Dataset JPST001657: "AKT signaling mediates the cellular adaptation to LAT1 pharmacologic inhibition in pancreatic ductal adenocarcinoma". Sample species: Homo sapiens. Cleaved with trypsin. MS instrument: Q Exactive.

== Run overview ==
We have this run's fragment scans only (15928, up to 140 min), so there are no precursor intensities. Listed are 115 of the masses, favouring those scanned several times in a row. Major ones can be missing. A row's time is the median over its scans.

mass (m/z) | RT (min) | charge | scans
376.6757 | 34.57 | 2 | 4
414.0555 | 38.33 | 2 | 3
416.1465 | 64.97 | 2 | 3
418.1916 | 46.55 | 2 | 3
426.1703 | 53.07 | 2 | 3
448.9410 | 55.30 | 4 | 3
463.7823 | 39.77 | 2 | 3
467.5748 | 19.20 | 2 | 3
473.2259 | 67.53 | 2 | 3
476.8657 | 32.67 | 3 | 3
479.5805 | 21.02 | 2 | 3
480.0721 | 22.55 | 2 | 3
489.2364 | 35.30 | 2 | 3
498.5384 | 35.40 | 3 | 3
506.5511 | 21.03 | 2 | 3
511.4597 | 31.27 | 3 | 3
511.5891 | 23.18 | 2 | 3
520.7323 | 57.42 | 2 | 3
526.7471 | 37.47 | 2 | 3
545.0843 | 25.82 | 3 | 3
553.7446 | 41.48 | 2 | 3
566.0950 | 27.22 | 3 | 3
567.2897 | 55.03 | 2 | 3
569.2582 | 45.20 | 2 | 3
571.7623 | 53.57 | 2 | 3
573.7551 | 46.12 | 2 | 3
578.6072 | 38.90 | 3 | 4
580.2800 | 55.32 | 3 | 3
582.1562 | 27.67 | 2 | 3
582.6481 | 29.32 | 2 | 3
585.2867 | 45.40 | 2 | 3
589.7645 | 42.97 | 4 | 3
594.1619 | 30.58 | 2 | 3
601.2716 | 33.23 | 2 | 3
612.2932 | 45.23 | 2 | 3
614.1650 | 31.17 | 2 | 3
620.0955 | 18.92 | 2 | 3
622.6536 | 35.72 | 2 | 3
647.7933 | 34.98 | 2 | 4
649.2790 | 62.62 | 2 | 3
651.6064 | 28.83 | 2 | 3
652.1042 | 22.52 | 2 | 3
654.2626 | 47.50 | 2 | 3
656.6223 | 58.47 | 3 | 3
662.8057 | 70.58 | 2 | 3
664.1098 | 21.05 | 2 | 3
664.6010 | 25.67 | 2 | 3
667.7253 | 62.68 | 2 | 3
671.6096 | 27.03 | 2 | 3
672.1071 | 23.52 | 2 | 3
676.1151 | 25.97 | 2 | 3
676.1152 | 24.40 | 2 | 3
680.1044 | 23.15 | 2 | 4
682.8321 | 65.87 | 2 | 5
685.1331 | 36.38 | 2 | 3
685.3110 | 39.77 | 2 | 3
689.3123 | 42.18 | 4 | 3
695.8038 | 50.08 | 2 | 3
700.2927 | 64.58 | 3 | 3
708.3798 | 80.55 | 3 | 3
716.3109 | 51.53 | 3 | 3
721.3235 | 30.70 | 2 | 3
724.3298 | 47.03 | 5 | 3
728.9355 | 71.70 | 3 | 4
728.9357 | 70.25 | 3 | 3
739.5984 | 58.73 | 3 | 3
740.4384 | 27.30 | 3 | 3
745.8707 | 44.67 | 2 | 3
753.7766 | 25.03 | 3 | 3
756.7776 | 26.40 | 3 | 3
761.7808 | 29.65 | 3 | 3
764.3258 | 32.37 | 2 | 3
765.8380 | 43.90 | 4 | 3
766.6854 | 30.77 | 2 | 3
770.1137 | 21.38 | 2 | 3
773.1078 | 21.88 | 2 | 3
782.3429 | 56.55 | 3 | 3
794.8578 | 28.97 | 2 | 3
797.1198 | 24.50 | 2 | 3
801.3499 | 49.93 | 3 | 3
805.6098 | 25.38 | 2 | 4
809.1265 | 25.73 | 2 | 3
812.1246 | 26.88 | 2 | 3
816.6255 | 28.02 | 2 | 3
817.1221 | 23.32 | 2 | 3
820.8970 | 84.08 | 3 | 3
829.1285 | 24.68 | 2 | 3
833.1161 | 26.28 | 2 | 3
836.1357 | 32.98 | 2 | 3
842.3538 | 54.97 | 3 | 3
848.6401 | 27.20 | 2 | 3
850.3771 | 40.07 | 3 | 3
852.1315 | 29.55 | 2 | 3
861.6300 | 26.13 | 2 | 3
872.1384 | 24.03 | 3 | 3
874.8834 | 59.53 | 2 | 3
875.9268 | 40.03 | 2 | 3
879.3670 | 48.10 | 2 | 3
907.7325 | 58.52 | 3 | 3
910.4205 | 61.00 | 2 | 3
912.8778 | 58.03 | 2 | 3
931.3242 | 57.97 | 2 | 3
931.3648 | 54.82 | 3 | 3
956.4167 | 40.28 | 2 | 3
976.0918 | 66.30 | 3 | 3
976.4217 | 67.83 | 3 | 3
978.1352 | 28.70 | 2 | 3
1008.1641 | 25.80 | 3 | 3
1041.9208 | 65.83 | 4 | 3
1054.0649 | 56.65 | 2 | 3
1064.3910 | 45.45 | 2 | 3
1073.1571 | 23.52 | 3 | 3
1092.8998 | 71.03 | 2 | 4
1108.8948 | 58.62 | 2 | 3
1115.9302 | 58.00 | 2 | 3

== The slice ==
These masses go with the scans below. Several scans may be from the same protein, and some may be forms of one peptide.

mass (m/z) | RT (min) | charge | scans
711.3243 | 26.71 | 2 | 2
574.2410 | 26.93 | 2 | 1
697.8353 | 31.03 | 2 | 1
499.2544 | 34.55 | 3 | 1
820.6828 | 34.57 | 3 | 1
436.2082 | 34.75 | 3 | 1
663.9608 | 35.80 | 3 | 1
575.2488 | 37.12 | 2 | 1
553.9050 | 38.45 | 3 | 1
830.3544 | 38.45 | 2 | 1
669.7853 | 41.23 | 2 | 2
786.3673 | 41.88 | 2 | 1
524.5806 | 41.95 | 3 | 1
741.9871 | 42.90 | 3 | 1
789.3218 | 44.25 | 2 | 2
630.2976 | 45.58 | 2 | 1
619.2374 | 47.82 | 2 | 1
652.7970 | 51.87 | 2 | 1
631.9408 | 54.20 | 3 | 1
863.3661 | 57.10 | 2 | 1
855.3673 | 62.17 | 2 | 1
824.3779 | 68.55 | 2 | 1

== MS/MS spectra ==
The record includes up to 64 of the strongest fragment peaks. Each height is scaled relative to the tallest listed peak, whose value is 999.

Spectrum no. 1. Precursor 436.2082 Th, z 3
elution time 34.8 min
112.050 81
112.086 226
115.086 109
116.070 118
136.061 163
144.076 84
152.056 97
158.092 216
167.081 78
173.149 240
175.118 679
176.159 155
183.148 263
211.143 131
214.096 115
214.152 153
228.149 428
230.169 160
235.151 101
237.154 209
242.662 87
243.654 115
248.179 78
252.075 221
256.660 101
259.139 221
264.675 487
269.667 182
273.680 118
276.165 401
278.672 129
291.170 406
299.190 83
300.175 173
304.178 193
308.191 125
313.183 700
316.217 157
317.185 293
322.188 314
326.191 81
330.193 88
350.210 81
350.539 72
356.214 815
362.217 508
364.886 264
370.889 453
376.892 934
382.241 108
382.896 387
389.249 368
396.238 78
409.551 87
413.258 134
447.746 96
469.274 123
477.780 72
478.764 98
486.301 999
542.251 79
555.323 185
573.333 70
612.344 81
Candidates, best first:
* (tmt)-S(ph)RTS(ph)PITR [85%]
* (tmt)-SRT(ph)S(ph)PITR [10%]
* (tmt)-S(ph)RT(ph)SPITR [5%]
Assigned peaks (top candidate): 175.118 y1 | 276.165 y2 | 389.249 y3 | 486.301 y4 | 243.654 y4 2+ | 158.092 y1-NH3 | 259.139 y2-NH3 | 469.274 y4-NH3 | 555.323 y5-H3PO4 | 228.149 b2-H3PO4 2+ | 278.672 b3-H3PO4 2+ | 112.086 immonium R-NH3 | 230.169 whole tag

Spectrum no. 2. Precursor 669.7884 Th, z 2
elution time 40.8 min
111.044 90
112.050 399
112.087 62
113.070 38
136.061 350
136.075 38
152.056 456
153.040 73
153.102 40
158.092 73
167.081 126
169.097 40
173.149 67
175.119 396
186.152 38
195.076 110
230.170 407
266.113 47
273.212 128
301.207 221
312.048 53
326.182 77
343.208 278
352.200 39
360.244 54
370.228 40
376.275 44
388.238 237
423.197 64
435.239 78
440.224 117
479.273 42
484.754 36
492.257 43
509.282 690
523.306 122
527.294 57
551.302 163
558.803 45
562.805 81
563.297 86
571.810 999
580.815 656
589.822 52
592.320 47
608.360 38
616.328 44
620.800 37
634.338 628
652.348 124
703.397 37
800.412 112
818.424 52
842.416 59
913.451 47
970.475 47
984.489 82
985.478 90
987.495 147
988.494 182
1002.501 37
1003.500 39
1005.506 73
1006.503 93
Candidates, best first:
* (tmt)-ASYT(ph)PS(ph)PAR [99%]
Assigned peaks: 175.119 y1 | 343.208 y3 | 301.207 b1 | 388.238 b2 | 551.302 b3 | 158.092 y1-NH3 | 326.182 y3-NH3 | 509.282 y5-H3PO4 | 370.228 b2-H2O | 634.338 b4-H3PO4 | 273.212 a1 | 360.244 a2 | 523.306 a3 | 620.800 precursor-H3PO4 2+ | 112.087 immonium R-NH3 | 136.075 immonium Y | 230.170 whole tag

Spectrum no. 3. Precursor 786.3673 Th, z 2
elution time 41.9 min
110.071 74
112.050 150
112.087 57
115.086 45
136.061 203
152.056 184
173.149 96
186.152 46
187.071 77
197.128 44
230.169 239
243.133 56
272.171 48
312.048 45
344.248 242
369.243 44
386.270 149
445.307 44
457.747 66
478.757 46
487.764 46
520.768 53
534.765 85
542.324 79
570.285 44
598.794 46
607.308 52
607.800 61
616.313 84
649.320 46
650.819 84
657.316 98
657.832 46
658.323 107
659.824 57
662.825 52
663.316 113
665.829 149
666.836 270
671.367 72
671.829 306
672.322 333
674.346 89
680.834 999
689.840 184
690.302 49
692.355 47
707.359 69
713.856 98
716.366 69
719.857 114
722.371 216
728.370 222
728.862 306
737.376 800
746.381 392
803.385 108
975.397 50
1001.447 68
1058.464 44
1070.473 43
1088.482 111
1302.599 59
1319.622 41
Candidates, best first:
* (tmt)-RSS(ph)EEREAGEI [75%]
* (tmt)-RS(ph)SEEREAGEI [20%]
Assigned peaks (top candidate): 674.346 y6 | 803.385 y7 | 386.270 b1 | 243.133 y2-H2O | 657.316 y6-NH3 | 1001.447 y9-H3PO4 | 1088.482 y10-H3PO4 | 542.324 b3-H3PO4 | 671.367 b4-H3PO4 | 478.757 b6-H3PO4 2+ | 607.308 b9-H3PO4 2+ | 671.829 b10-H3PO4 2+ | 445.307 a2 | 737.376 precursor-H3PO4 2+ | 112.087 immonium R-NH3 | 230.169 whole tag

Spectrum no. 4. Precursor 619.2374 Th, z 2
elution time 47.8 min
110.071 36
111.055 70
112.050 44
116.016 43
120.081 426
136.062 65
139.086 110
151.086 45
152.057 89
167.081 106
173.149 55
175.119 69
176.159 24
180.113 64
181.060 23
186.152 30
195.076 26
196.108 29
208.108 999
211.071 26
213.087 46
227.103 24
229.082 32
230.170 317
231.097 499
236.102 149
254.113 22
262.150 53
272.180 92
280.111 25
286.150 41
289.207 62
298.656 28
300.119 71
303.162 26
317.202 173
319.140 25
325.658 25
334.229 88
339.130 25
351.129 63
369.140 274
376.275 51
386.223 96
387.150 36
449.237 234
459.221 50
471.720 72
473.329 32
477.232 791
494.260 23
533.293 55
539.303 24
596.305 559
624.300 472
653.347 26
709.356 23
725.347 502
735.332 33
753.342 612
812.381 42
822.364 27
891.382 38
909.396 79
Candidates, best first:
* (tmt)-SC(cam)FESS(ph)PD [98%]
Assigned peaks: 231.097 y2 | 317.202 b1 | 477.232 b2 | 624.300 b3 | 753.342 b4 | 213.087 y2-H2O | 300.119 y3-H3PO4 | 387.150 y4-H3PO4 | 459.221 b2-H2O | 735.332 b4-H2O | 822.364 b5-H2O | 909.396 b6-H3PO4 | 289.207 a1 | 449.237 a2 | 596.305 a3 | 725.347 a4 | 120.081 immonium F | 230.170 whole tag

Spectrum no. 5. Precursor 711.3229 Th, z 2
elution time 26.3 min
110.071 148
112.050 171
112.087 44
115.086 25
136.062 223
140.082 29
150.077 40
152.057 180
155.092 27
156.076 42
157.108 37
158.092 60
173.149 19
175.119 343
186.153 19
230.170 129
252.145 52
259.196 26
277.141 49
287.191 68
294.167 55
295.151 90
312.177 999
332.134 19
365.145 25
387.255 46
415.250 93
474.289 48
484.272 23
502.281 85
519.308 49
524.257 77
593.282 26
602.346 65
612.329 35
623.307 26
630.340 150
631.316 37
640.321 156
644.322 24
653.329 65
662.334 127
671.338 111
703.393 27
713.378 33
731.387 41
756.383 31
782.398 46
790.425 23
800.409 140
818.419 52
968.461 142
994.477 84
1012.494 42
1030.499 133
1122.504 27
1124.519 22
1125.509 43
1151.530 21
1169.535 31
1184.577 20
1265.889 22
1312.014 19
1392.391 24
Candidates, best first:
* (tmt)-GQSQTS(ph)PDHR [99%]
Assigned peaks: 175.119 y1 | 312.177 y2 | 524.257 y4 | 287.191 b1 | 415.250 b2 | 502.281 b3 | 630.340 b4 | 731.387 b5 | 157.108 y1-H2O | 158.092 y1-NH3 | 294.167 y2-H2O | 295.151 y2-NH3 | 593.282 y5-H3PO4 | 484.272 b3-H2O | 612.329 b4-H2O | 713.378 b5-H2O | 800.409 b6-H3PO4 | 1012.494 b8-H3PO4 | 259.196 a1 | 387.255 a2 | 474.289 a3 | 602.346 a4 | 703.393 a5 | 662.334 precursor-H3PO4 2+ | 110.071 immonium H | 112.087 immonium R-NH3 | 230.170 whole tag

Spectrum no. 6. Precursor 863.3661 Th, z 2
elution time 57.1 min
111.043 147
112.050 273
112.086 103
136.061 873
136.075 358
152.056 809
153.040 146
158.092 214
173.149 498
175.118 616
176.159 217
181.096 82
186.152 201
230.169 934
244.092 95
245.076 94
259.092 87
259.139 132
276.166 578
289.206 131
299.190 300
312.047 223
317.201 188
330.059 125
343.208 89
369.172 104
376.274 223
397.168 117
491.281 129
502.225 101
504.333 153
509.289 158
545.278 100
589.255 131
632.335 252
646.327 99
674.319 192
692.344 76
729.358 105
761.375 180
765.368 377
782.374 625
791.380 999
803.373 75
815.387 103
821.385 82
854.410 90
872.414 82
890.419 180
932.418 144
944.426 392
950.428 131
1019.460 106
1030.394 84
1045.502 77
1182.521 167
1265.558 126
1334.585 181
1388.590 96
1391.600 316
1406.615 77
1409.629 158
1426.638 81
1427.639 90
Candidates, best first:
* (tmt)-S(ph)M(ox)YEEEINETR [99%]
Assigned peaks: 175.118 y1 | 276.166 y2 | 632.335 y5 | 761.375 y6 | 890.419 y7 | 1019.460 y8 | 1182.521 y9 | 397.168 b1 | 158.092 y1-NH3 | 259.139 y2-NH3 | 502.225 y4-NH3 | 872.414 y7-H2O | 1265.558 y10-CH4SO | 1030.394 b6-CH4SO | 369.172 a1 | 112.086 immonium R-NH3 | 136.075 immonium Y | 230.169 whole tag

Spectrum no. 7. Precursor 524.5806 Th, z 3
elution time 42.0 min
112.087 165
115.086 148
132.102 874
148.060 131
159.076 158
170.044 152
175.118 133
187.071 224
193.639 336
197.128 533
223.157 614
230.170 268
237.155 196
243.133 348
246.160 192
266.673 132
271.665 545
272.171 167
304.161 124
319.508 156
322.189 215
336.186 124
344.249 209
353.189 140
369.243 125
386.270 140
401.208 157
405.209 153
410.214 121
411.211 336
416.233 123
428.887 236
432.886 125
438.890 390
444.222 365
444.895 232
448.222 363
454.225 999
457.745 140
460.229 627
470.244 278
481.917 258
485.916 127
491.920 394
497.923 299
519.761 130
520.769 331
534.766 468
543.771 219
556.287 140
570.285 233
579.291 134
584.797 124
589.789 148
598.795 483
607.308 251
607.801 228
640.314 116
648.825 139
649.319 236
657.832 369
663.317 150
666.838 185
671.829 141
Candidates, best first:
* (tmt)-RSS(ph)EEREAGEI [85%]
* (tmt)-RS(ph)SEEREAGEI [10%]
Assigned peaks (top candidate): 132.102 y1 | 386.270 b1 | 193.639 b1 2+ | 237.155 b2 2+ | 243.133 y2-H2O | 271.665 b3-H3PO4 2+ | 336.186 b4-H3PO4 2+ | 607.308 b9-H3PO4 2+ | 671.829 b10-H3PO4 2+ | 491.920 precursor-H3PO4 3+ | 112.087 immonium R-NH3 | 230.170 whole tag

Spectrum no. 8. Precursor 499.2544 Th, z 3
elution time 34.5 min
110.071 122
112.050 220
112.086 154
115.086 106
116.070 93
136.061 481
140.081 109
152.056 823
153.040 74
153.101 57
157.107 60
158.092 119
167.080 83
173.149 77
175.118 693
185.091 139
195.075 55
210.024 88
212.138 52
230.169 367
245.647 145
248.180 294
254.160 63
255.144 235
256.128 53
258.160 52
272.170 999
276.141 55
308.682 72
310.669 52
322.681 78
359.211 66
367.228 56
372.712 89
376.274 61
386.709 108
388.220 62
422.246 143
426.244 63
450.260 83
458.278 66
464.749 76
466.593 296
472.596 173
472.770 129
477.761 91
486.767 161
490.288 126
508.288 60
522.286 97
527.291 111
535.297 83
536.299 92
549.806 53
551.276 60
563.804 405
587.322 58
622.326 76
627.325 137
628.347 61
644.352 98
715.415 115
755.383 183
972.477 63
Candidates, best first:
* (tmt)-EREQVTAT(ph)PR [99%]
Assigned peaks: 175.118 y1 | 272.170 y2 | 359.211 b1 | 258.160 b2 2+ | 644.352 b3 | 322.681 b3 2+ | 386.709 b4 2+ | 486.767 b6 2+ | 522.286 b7 2+ | 157.107 y1-H2O | 158.092 y1-NH3 | 254.160 y2-H2O | 255.144 y2-NH3 | 426.244 y4-H3PO4 | 527.291 y5-H3PO4 | 627.325 b3-NH3 | 755.383 b4-NH3 | 477.761 b6-H2O 2+ | 563.804 b8-H3PO4 2+ | 466.593 precursor-H3PO4 3+ | 112.086 immonium R-NH3 | 230.169 whole tag

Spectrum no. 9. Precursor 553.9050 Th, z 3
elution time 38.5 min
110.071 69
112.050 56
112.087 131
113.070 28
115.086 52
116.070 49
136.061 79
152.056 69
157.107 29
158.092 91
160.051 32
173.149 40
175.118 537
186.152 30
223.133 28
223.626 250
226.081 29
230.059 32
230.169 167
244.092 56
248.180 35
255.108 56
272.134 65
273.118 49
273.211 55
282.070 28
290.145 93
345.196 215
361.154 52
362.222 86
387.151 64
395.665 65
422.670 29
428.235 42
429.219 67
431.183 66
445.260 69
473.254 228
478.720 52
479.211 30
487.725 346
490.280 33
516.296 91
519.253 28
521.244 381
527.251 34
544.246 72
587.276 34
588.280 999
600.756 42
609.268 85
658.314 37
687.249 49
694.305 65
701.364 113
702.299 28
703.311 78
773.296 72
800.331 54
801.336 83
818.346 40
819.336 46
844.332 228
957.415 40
Candidates, best first:
* (tmt)-DQDLAS(ph)C(cam)DRDR [99%]
Assigned peaks: 175.118 y1 | 290.145 y2 | 223.626 y3 2+ | 361.154 y5 2+ | 345.196 b1 | 473.254 b2 | 588.280 b3 | 701.364 b4 | 157.107 y1-H2O | 158.092 y1-NH3 | 272.134 y2-H2O | 273.118 y2-NH3 | 428.235 y3-H2O | 429.219 y3-NH3 | 544.246 y4-NH3 | 395.665 y6-H3PO4 2+ | 431.183 y7-H3PO4 2+ | 487.725 y8-H3PO4 2+ | 609.268 y10-H3PO4 2+ | 694.305 b10-H3PO4 2+ | 445.260 a2 | 521.244 precursor-H3PO4 3+ | 244.092 internal QD | 112.087 immonium R-NH3 | 230.169 whole tag

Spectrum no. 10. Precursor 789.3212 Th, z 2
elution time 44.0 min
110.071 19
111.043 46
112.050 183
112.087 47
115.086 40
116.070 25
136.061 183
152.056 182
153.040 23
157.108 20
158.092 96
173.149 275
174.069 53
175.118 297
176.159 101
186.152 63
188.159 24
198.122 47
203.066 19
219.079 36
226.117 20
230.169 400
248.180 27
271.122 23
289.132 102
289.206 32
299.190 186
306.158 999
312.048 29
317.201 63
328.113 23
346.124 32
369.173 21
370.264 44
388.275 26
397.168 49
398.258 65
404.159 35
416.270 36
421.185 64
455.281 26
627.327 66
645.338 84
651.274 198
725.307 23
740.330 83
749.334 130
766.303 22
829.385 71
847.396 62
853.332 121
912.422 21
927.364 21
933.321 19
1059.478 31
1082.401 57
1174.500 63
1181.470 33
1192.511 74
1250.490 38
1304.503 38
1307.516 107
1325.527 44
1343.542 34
Candidates, best first:
* (tmt)-S(ph)VGGDSDTEDMR [99%]
Assigned peaks: 175.118 y1 | 306.158 y2 | 421.185 y3 | 651.274 y5 | 766.303 y6 | 853.332 y7 | 1082.401 y10 | 1181.470 y11 | 397.168 b1 | 725.307 b5 | 927.364 b7 | 157.108 y1-H2O | 158.092 y1-NH3 | 289.132 y2-NH3 | 404.159 y3-NH3 | 398.258 b2-H3PO4 | 455.281 b3-H3PO4 | 627.327 b5-H3PO4 | 829.385 b7-H3PO4 | 1059.478 b9-H3PO4 | 1174.500 b10-H3PO4 | 369.173 a1 | 740.330 precursor-H3PO4 2+ | 203.066 internal DS | 328.113 internal DTE-H2O | 346.124 internal DTE | 112.087 immonium R-NH3 | 230.169 whole tag

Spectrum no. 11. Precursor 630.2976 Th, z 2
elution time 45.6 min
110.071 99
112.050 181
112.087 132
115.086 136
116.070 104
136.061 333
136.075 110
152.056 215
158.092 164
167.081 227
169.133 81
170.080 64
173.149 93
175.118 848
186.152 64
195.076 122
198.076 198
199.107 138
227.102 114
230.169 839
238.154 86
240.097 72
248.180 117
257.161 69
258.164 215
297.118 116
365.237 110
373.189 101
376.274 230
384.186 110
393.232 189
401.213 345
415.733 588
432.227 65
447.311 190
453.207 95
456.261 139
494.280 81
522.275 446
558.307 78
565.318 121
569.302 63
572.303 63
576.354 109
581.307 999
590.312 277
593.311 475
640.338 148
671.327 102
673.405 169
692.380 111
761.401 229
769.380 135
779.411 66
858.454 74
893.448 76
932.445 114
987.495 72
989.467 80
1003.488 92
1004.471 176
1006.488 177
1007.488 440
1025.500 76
Candidates, best first:
* (tmt)-YEAVS(ph)PER [99%]
Assigned peaks: 175.118 y1 | 401.213 y3 | 393.232 b1 | 522.275 b2 | 593.311 b3 | 692.380 b4 | 158.092 y1-NH3 | 384.186 y3-NH3 | 569.302 y5-H3PO4 | 640.338 y6-H3PO4 | 769.380 y7-H3PO4 | 761.401 b5-H3PO4 | 858.454 b6-H3PO4 | 987.495 b7-H3PO4 | 365.237 a1 | 494.280 a2 | 565.318 a3 | 581.307 precursor-H3PO4 2+ | 112.087 immonium R-NH3 | 136.075 immonium Y | 230.169 whole tag

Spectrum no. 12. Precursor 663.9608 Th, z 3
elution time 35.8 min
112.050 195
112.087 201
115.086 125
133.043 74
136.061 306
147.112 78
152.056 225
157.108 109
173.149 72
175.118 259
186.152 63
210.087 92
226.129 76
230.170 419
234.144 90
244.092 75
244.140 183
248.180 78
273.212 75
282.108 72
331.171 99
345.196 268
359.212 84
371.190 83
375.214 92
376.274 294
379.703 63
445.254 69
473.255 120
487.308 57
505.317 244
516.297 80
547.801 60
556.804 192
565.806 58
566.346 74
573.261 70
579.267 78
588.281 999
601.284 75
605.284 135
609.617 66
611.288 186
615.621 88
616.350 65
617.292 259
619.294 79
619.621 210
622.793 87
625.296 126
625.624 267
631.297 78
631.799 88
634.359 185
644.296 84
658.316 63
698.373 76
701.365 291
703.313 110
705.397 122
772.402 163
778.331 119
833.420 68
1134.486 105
Relative to scan 9, the neutral mass is about 330.17 Da heavier. The peaks in common include scan 9's b1, b2, b3, b4 and y1.
Candidates, best first:
* (tmt)-DQDLASC(cam)DRDRS(ph)SR [50%]
* (tmt)-DQDLASC(cam)DRDRSS(ph)R [50%]
Assigned peaks (top candidate): 175.118 y1 | 345.196 b1 | 473.255 b2 | 588.281 b3 | 701.365 b4 | 772.402 b5 | 1134.486 b8 | 703.313 b10 2+ | 157.108 y1-H2O | 244.140 y2-H2O | 331.171 y3-H3PO4 | 379.703 y6-H3PO4 2+ | 631.297 precursor-H3PO4 3+ | 112.087 immonium R-NH3 | 133.043 immonium C(cam) | 230.170 whole tag

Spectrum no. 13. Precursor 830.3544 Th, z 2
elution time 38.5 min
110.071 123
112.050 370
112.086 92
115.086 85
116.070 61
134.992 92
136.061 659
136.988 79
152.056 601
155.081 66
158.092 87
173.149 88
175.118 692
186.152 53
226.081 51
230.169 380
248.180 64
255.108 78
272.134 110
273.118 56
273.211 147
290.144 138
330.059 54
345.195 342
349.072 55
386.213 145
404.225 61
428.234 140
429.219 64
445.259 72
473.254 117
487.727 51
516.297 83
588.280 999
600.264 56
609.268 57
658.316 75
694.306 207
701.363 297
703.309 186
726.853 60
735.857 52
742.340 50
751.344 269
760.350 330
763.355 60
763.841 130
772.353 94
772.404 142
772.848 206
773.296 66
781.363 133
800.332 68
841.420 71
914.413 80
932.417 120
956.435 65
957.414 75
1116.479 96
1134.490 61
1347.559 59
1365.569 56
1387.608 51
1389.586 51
Same neutral mass as scan 9, at another charge and at about the same time. The peaks in common include that scan's b1, b2, b3, b4, y1 and y2.
Candidates, best first:
* (tmt)-DQDLAS(ph)C(cam)DRDR [99%]
Assigned peaks: 175.118 y1 | 290.144 y2 | 345.195 b1 | 473.254 b2 | 588.280 b3 | 701.363 b4 | 772.404 b5 | 158.092 y1-NH3 | 272.134 y2-H2O | 273.118 y2-NH3 | 428.234 y3-H2O | 429.219 y3-NH3 | 487.727 y8-H3PO4 2+ | 609.268 y10-H3PO4 2+ | 841.420 b6-H3PO4 | 1116.479 b8-H3PO4 | 1387.608 b10-H3PO4 | 694.306 b10-H3PO4 2+ | 445.259 a2 | 781.363 precursor-H3PO4 2+ | 112.086 immonium R-NH3 | 230.169 whole tag

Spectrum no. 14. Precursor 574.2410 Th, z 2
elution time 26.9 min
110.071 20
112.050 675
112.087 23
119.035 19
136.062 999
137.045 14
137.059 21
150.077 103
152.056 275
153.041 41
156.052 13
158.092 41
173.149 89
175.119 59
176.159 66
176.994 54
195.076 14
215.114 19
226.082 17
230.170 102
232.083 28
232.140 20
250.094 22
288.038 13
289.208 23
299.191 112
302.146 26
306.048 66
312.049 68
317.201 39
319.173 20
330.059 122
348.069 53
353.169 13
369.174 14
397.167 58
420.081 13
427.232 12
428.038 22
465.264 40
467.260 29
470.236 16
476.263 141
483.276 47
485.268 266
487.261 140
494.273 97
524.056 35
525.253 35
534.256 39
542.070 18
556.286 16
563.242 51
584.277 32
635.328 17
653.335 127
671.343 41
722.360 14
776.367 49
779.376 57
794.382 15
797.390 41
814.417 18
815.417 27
Candidates, best first:
* (tmt)-S(ph)PS(ph)PASGR [90%]
Assigned peaks: 175.119 y1 | 232.140 y2 | 319.173 y3 | 487.261 y5 | 397.167 b1 | 158.092 y1-NH3 | 215.114 y2-NH3 | 302.146 y3-NH3 | 470.236 y5-NH3 | 556.286 y6-H3PO4 | 653.335 y7-H3PO4 | 563.242 b3-H3PO4 | 369.174 a1 | 525.253 precursor-H3PO4 2+ | 112.087 immonium R-NH3 | 230.170 whole tag

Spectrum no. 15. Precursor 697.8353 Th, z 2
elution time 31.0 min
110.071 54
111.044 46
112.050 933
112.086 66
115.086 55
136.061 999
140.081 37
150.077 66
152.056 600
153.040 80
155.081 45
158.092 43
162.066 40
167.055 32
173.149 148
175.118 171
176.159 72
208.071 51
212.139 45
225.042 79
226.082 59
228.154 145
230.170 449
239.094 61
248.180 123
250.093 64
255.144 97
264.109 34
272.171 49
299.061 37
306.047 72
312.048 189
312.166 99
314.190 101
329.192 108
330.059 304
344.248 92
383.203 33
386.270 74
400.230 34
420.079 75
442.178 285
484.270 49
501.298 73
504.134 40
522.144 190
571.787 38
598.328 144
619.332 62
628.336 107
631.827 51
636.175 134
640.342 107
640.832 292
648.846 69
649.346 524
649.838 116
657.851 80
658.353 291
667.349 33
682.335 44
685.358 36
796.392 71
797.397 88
Candidates, best first:
* (tmt)-RDES(ph)PTAGPR [90%]
Assigned peaks: 175.118 y1 | 272.171 y2 | 329.192 y3 | 400.230 y4 | 598.328 y6 | 386.270 b1 | 501.298 b2 | 158.092 y1-NH3 | 255.144 y2-NH3 | 312.166 y3-NH3 | 383.203 y4-NH3 | 667.349 y7-H3PO4 | 796.392 y8-H3PO4 | 484.270 b2-NH3 | 648.846 precursor-H3PO4 2+ | 112.086 immonium R-NH3 | 230.170 whole tag

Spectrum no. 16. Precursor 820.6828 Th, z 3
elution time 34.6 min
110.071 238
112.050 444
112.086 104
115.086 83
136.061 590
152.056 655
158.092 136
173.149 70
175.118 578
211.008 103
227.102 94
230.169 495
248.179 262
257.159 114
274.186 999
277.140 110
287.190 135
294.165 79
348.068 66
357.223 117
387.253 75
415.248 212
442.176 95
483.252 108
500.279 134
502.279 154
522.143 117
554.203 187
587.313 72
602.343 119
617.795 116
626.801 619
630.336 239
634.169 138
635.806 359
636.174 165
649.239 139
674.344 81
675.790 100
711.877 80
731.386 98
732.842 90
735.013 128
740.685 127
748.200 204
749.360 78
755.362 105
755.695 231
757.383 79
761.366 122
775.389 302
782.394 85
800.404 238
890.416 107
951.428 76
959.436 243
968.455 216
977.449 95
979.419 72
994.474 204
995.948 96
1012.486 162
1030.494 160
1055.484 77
Compared with scan 5, the neutral mass is about 1038.40 Da heavier. Recurring here: scan 5's b1, b2, b3, b4, b5 and y1.
Candidates, best first:
* (tmt)-GQSQTS(ph)PDHRS(ph)DTSSPEVR [98%]
Assigned peaks: 175.118 y1 | 274.186 y2 | 500.279 y4 | 587.313 y5 | 674.344 y6 | 775.389 y7 | 890.416 y8 | 675.790 y11 2+ | 287.190 b1 | 415.248 b2 | 502.279 b3 | 630.336 b4 | 731.386 b5 | 158.092 y1-NH3 | 257.159 y2-NH3 | 483.252 y4-NH3 | 757.383 y7-H2O | 959.436 y9-H3PO4 | 626.801 y11-H3PO4 2+ | 732.842 y13-H3PO4 2+ | 800.404 b6-H3PO4 | 1012.486 b8-H3PO4 | 387.253 a2 | 602.343 a4 | 227.102 internal PE | 294.165 internal HR | 110.071 immonium H | 112.086 immonium R-NH3 | 230.169 whole tag

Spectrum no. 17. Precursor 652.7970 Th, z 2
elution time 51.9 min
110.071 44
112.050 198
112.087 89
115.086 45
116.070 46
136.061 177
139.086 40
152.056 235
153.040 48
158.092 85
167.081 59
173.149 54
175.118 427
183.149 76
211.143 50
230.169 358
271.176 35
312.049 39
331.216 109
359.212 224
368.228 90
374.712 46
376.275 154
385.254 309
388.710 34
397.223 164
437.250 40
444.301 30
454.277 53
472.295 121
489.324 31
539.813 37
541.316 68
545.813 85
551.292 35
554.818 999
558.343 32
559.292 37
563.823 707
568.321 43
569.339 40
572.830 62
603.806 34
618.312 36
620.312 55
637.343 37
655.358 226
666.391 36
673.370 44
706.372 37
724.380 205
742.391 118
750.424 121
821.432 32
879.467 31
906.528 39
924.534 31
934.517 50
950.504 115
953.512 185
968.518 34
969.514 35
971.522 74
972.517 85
Candidates, best first:
* (tmt)-ELS(ph)NS(ph)PLR [99%]
Assigned peaks: 175.118 y1 | 385.254 y3 | 359.212 b1 | 472.295 b2 | 158.092 y1-NH3 | 271.176 y2-NH3 | 368.228 y3-NH3 | 454.277 y4-H3PO4 | 568.321 y5-H3PO4 | 541.316 b3-H3PO4 | 655.358 b4-H3PO4 | 331.216 a1 | 444.301 a2 | 603.806 precursor-H3PO4 2+ | 112.087 immonium R-NH3 | 230.169 whole tag

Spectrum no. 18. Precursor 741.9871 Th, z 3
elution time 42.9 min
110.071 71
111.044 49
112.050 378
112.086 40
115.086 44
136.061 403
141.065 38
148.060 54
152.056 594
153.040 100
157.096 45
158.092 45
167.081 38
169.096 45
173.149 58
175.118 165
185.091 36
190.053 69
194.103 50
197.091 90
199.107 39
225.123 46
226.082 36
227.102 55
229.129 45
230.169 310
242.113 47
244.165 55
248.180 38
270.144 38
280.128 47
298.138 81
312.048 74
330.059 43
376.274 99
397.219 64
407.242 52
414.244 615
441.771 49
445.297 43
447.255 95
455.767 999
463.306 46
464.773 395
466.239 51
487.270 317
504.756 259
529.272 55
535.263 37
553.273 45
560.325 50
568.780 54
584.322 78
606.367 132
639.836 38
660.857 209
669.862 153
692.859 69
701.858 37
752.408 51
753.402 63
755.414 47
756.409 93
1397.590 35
Candidates, best first:
* (ac)-ATTGTPTADRGDAAAT(ph)DDPAAR [45%]
* (ac)-ATTGT(ph)PTADRGDAAATDDPAAR [5%]
Assigned peaks (top candidate): 175.118 y1 | 414.244 y4 | 529.272 y5 | 158.092 y1-NH3 | 229.129 y2-NH3 | 397.219 y4-NH3 | 197.091 b2-H2O | 298.138 b3-H2O | 553.273 b6-H2O | 112.086 immonium R-NH3

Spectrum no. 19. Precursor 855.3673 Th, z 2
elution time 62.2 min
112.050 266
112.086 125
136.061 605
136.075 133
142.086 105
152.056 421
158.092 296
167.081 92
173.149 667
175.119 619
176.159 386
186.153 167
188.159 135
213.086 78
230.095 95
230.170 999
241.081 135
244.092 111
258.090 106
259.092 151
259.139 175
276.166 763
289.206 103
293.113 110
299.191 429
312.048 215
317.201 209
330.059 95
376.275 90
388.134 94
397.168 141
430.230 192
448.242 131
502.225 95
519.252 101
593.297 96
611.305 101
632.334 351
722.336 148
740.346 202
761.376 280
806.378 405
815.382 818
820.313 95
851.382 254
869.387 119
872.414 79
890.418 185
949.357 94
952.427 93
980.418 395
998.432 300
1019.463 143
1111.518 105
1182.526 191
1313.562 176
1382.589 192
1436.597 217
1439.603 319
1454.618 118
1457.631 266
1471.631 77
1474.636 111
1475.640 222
Against scan 6, the neutral mass is about 16.00 Da lighter. Recurring here: scan 6's b1, y1, y2, y5, y6, y7, y8 and y9.
Candidates, best first:
* (tmt)-S(ph)MYEEEINETR [99%]
Assigned peaks: 175.119 y1 | 276.166 y2 | 519.252 y4 | 632.334 y5 | 761.376 y6 | 890.418 y7 | 1019.463 y8 | 1182.526 y9 | 1313.562 y10 | 397.168 b1 | 820.313 b4 | 949.357 b5 | 158.092 y1-NH3 | 259.139 y2-NH3 | 502.225 y4-NH3 | 872.414 y7-H2O | 430.230 b2-H3PO4 | 593.297 b3-H3PO4 | 722.336 b4-H3PO4 | 851.382 b5-H3PO4 | 980.418 b6-H3PO4 | 806.378 precursor-H3PO4 2+ | 388.134 internal EEE | 112.086 immonium R-NH3 | 136.075 immonium Y | 230.170 whole tag

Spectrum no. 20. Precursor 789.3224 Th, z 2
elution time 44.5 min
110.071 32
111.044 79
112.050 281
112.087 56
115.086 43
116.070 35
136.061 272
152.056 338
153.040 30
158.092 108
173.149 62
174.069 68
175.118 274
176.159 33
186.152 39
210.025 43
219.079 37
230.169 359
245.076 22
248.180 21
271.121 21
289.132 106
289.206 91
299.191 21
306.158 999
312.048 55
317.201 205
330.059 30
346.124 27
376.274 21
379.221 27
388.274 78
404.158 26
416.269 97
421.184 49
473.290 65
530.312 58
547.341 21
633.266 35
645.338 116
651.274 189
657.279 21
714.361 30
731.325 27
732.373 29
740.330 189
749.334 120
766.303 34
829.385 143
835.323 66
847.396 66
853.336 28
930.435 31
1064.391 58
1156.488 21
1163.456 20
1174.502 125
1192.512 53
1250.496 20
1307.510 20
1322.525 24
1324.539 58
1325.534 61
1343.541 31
The same precursor as scan 10. A modification may sit on another residue here, which would move the fragments between the two sites. Recurring here: that scan's y1, y2, y3, y5 and y6.
Candidates, best first:
* (tmt)-SVGGDS(ph)DTEDMR [95%]
Assigned peaks: 175.118 y1 | 306.158 y2 | 421.184 y3 | 651.274 y5 | 766.303 y6 | 317.201 b1 | 416.269 b2 | 473.290 b3 | 530.312 b4 | 645.338 b5 | 158.092 y1-NH3 | 289.132 y2-NH3 | 404.158 y3-NH3 | 633.266 y5-H2O | 835.323 y7-H3PO4 | 1064.391 y10-H3PO4 | 1163.456 y11-H3PO4 | 714.361 b6-H3PO4 | 829.385 b7-H3PO4 | 930.435 b8-H3PO4 | 1174.502 b10-H3PO4 | 289.206 a1 | 388.274 a2 | 740.330 precursor-H3PO4 2+ | 245.076 internal ED | 346.124 internal DTE | 112.087 immonium R-NH3 | 230.169 whole tag

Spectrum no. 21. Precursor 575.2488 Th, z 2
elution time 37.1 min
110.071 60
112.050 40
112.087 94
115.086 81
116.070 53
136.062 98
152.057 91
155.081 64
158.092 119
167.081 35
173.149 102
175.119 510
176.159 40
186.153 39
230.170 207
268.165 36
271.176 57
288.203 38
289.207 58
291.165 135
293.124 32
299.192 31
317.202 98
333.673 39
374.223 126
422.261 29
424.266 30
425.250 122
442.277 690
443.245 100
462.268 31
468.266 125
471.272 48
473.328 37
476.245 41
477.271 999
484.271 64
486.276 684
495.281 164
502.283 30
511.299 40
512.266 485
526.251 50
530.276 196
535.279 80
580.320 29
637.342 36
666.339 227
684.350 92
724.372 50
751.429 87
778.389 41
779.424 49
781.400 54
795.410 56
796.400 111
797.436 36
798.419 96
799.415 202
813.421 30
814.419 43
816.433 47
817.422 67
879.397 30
Candidates, best first:
* (tmt)-SGS(ph)S(ph)PGLR [98%]
Assigned peaks: 175.119 y1 | 288.203 y2 | 442.277 y4 | 317.202 b1 | 374.223 b2 | 158.092 y1-NH3 | 271.176 y2-NH3 | 424.266 y4-H2O | 425.250 y4-NH3 | 511.299 y5-H3PO4 | 443.245 b3-H3PO4 | 289.207 a1 | 268.165 internal PGL | 112.087 immonium R-NH3 | 230.170 whole tag

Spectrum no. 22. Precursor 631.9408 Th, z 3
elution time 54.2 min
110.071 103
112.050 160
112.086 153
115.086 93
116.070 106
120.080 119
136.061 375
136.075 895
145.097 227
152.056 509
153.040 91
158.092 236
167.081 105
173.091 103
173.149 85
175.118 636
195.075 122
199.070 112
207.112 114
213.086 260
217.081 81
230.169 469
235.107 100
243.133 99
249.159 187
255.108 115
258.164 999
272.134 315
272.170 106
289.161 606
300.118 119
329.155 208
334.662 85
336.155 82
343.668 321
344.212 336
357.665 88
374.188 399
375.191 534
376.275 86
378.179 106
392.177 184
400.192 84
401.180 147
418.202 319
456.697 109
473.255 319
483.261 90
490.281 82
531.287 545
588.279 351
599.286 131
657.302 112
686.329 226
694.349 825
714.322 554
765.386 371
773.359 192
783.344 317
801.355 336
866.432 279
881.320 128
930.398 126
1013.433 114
Candidates, best first:
* (tmt)-NEDS(ph)GSETAYLENR [99%]
Assigned peaks: 175.118 y1 | 289.161 y2 | 418.202 y3 | 531.287 y4 | 694.349 y5 | 765.386 y6 | 866.432 y7 | 344.212 b1 | 473.255 b2 | 588.279 b3 | 158.092 y1-NH3 | 272.134 y2-NH3 | 400.192 y3-H2O | 401.180 y3-NH3 | 374.188 y6-H2O 2+ | 657.302 b4-H3PO4 | 714.322 b5-H3PO4 | 801.355 b6-H3PO4 | 881.320 b6-H2O | 930.398 b7-H3PO4 | 145.097 internal TA-CO | 173.091 internal TA | 199.070 internal SE-H2O | 207.112 internal AY-CO | 217.081 internal SE | 235.107 internal AY | 243.133 internal LE | 336.155 internal TAY | 112.086 immonium R-NH3 | 136.075 immonium Y | 230.169 whole tag

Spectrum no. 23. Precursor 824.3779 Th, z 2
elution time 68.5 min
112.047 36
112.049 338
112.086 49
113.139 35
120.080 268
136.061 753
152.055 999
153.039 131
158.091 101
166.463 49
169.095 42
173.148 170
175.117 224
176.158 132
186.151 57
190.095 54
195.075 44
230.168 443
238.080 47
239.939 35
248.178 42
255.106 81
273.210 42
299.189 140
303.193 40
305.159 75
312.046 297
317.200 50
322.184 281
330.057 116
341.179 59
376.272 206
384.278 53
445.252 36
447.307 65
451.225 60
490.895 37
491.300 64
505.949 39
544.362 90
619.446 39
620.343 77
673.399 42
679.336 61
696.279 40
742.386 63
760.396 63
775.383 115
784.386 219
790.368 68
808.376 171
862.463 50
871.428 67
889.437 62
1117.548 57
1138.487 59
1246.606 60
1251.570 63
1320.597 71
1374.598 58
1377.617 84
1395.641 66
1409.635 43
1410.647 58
Candidates, best first:
* (tmt)-S(ph)LTNDEVEEFR [98%]
Assigned peaks: 175.117 y1 | 322.184 y2 | 451.225 y3 | 679.336 y5 | 808.376 y6 | 1138.487 y9 | 1251.570 y10 | 158.091 y1-NH3 | 305.159 y2-NH3 | 790.368 y6-H2O | 742.386 b5-H3PO4 | 871.428 b6-H3PO4 | 775.383 precursor-H3PO4 2+ | 112.086 immonium R-NH3 | 120.080 immonium F | 230.168 whole tag

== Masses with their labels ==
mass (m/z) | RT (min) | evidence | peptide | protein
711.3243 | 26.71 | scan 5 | (tmt)-GQSQTS(ph)PDHR | SRRM2
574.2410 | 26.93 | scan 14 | (tmt)-S(ph)PS(ph)PASGR | SRRM2
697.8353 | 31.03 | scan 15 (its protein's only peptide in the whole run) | (tmt)-RDES(ph)PTAGPR | NFATC1 (rests on one peptide)
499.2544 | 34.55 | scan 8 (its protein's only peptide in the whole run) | (tmt)-EREQVTAT(ph)PR | CKAP2L (rests on one peptide)
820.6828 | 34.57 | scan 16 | (tmt)-GQSQTS(ph)PDHRS(ph)DTSSPEVR | SRRM2
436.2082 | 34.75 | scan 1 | (tmt)-S(ph)RTS(ph)PITR (site uncertain) | SRRM2
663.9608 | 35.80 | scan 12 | (tmt)-DQDLASC(cam)DRDRS(ph)SR (site uncertain) | LUC7L2
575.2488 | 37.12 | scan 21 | (tmt)-SGS(ph)S(ph)PGLR | SRRM2
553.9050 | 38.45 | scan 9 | (tmt)-DQDLAS(ph)C(cam)DRDR | LUC7L2
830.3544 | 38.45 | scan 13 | (tmt)-DQDLAS(ph)C(cam)DRDR | LUC7L2
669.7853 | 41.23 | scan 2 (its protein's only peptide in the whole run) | (tmt)-ASYT(ph)PS(ph)PAR | ESS2 (rests on one peptide)
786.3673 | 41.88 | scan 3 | (tmt)-RSS(ph)EEREAGEI (site uncertain) | LUC7L2
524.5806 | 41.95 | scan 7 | (tmt)-RSS(ph)EEREAGEI (site uncertain) | LUC7L2
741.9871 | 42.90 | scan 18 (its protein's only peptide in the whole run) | (ac)-ATTGTPTADRGDAAAT(ph)DDPAAR (only a guess) | DPP9, if the peptide is right (rests on one peptide)
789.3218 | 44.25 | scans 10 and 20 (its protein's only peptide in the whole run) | (tmt)-S(ph)VGGDSDTEDMR | TASOR (rests on one peptide)
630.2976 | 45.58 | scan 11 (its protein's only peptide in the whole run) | (tmt)-YEAVS(ph)PER | MAML1 (rests on one peptide)
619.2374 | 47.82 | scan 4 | (tmt)-SC(cam)FESS(ph)PD | SRRM2
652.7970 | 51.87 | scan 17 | (tmt)-ELS(ph)NS(ph)PLR | SRRM2
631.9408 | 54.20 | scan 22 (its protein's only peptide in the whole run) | (tmt)-NEDS(ph)GSETAYLENR | CCDC14 (rests on one peptide)
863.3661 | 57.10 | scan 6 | (tmt)-S(ph)M(ox)YEEEINETR | LMNB1
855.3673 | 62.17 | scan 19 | (tmt)-S(ph)MYEEEINETR | LMNB1
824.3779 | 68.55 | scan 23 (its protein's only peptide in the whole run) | (tmt)-S(ph)LTNDEVEEFR | DDX10 (rests on one peptide)

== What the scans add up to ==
- Scans 1, 4, 5, 14, 16, 17 and 21: 7 peptides of Serine/arginine repetitive matrix protein 2 (SRRM2, Q9UQ35). These scans cover residues 295-302, 871-878, 1059-1077, 1316-1323, 1441-1448 and 1972-1979 of its 2752 residues.
- Scans 3, 7, 9, 12 and 13: 3 peptides of Putative RNA-binding protein Luc7-like 2 (LUC7L2, Q9Y383). These scans cover residues 342-355 and 382-392 of its 392 residues.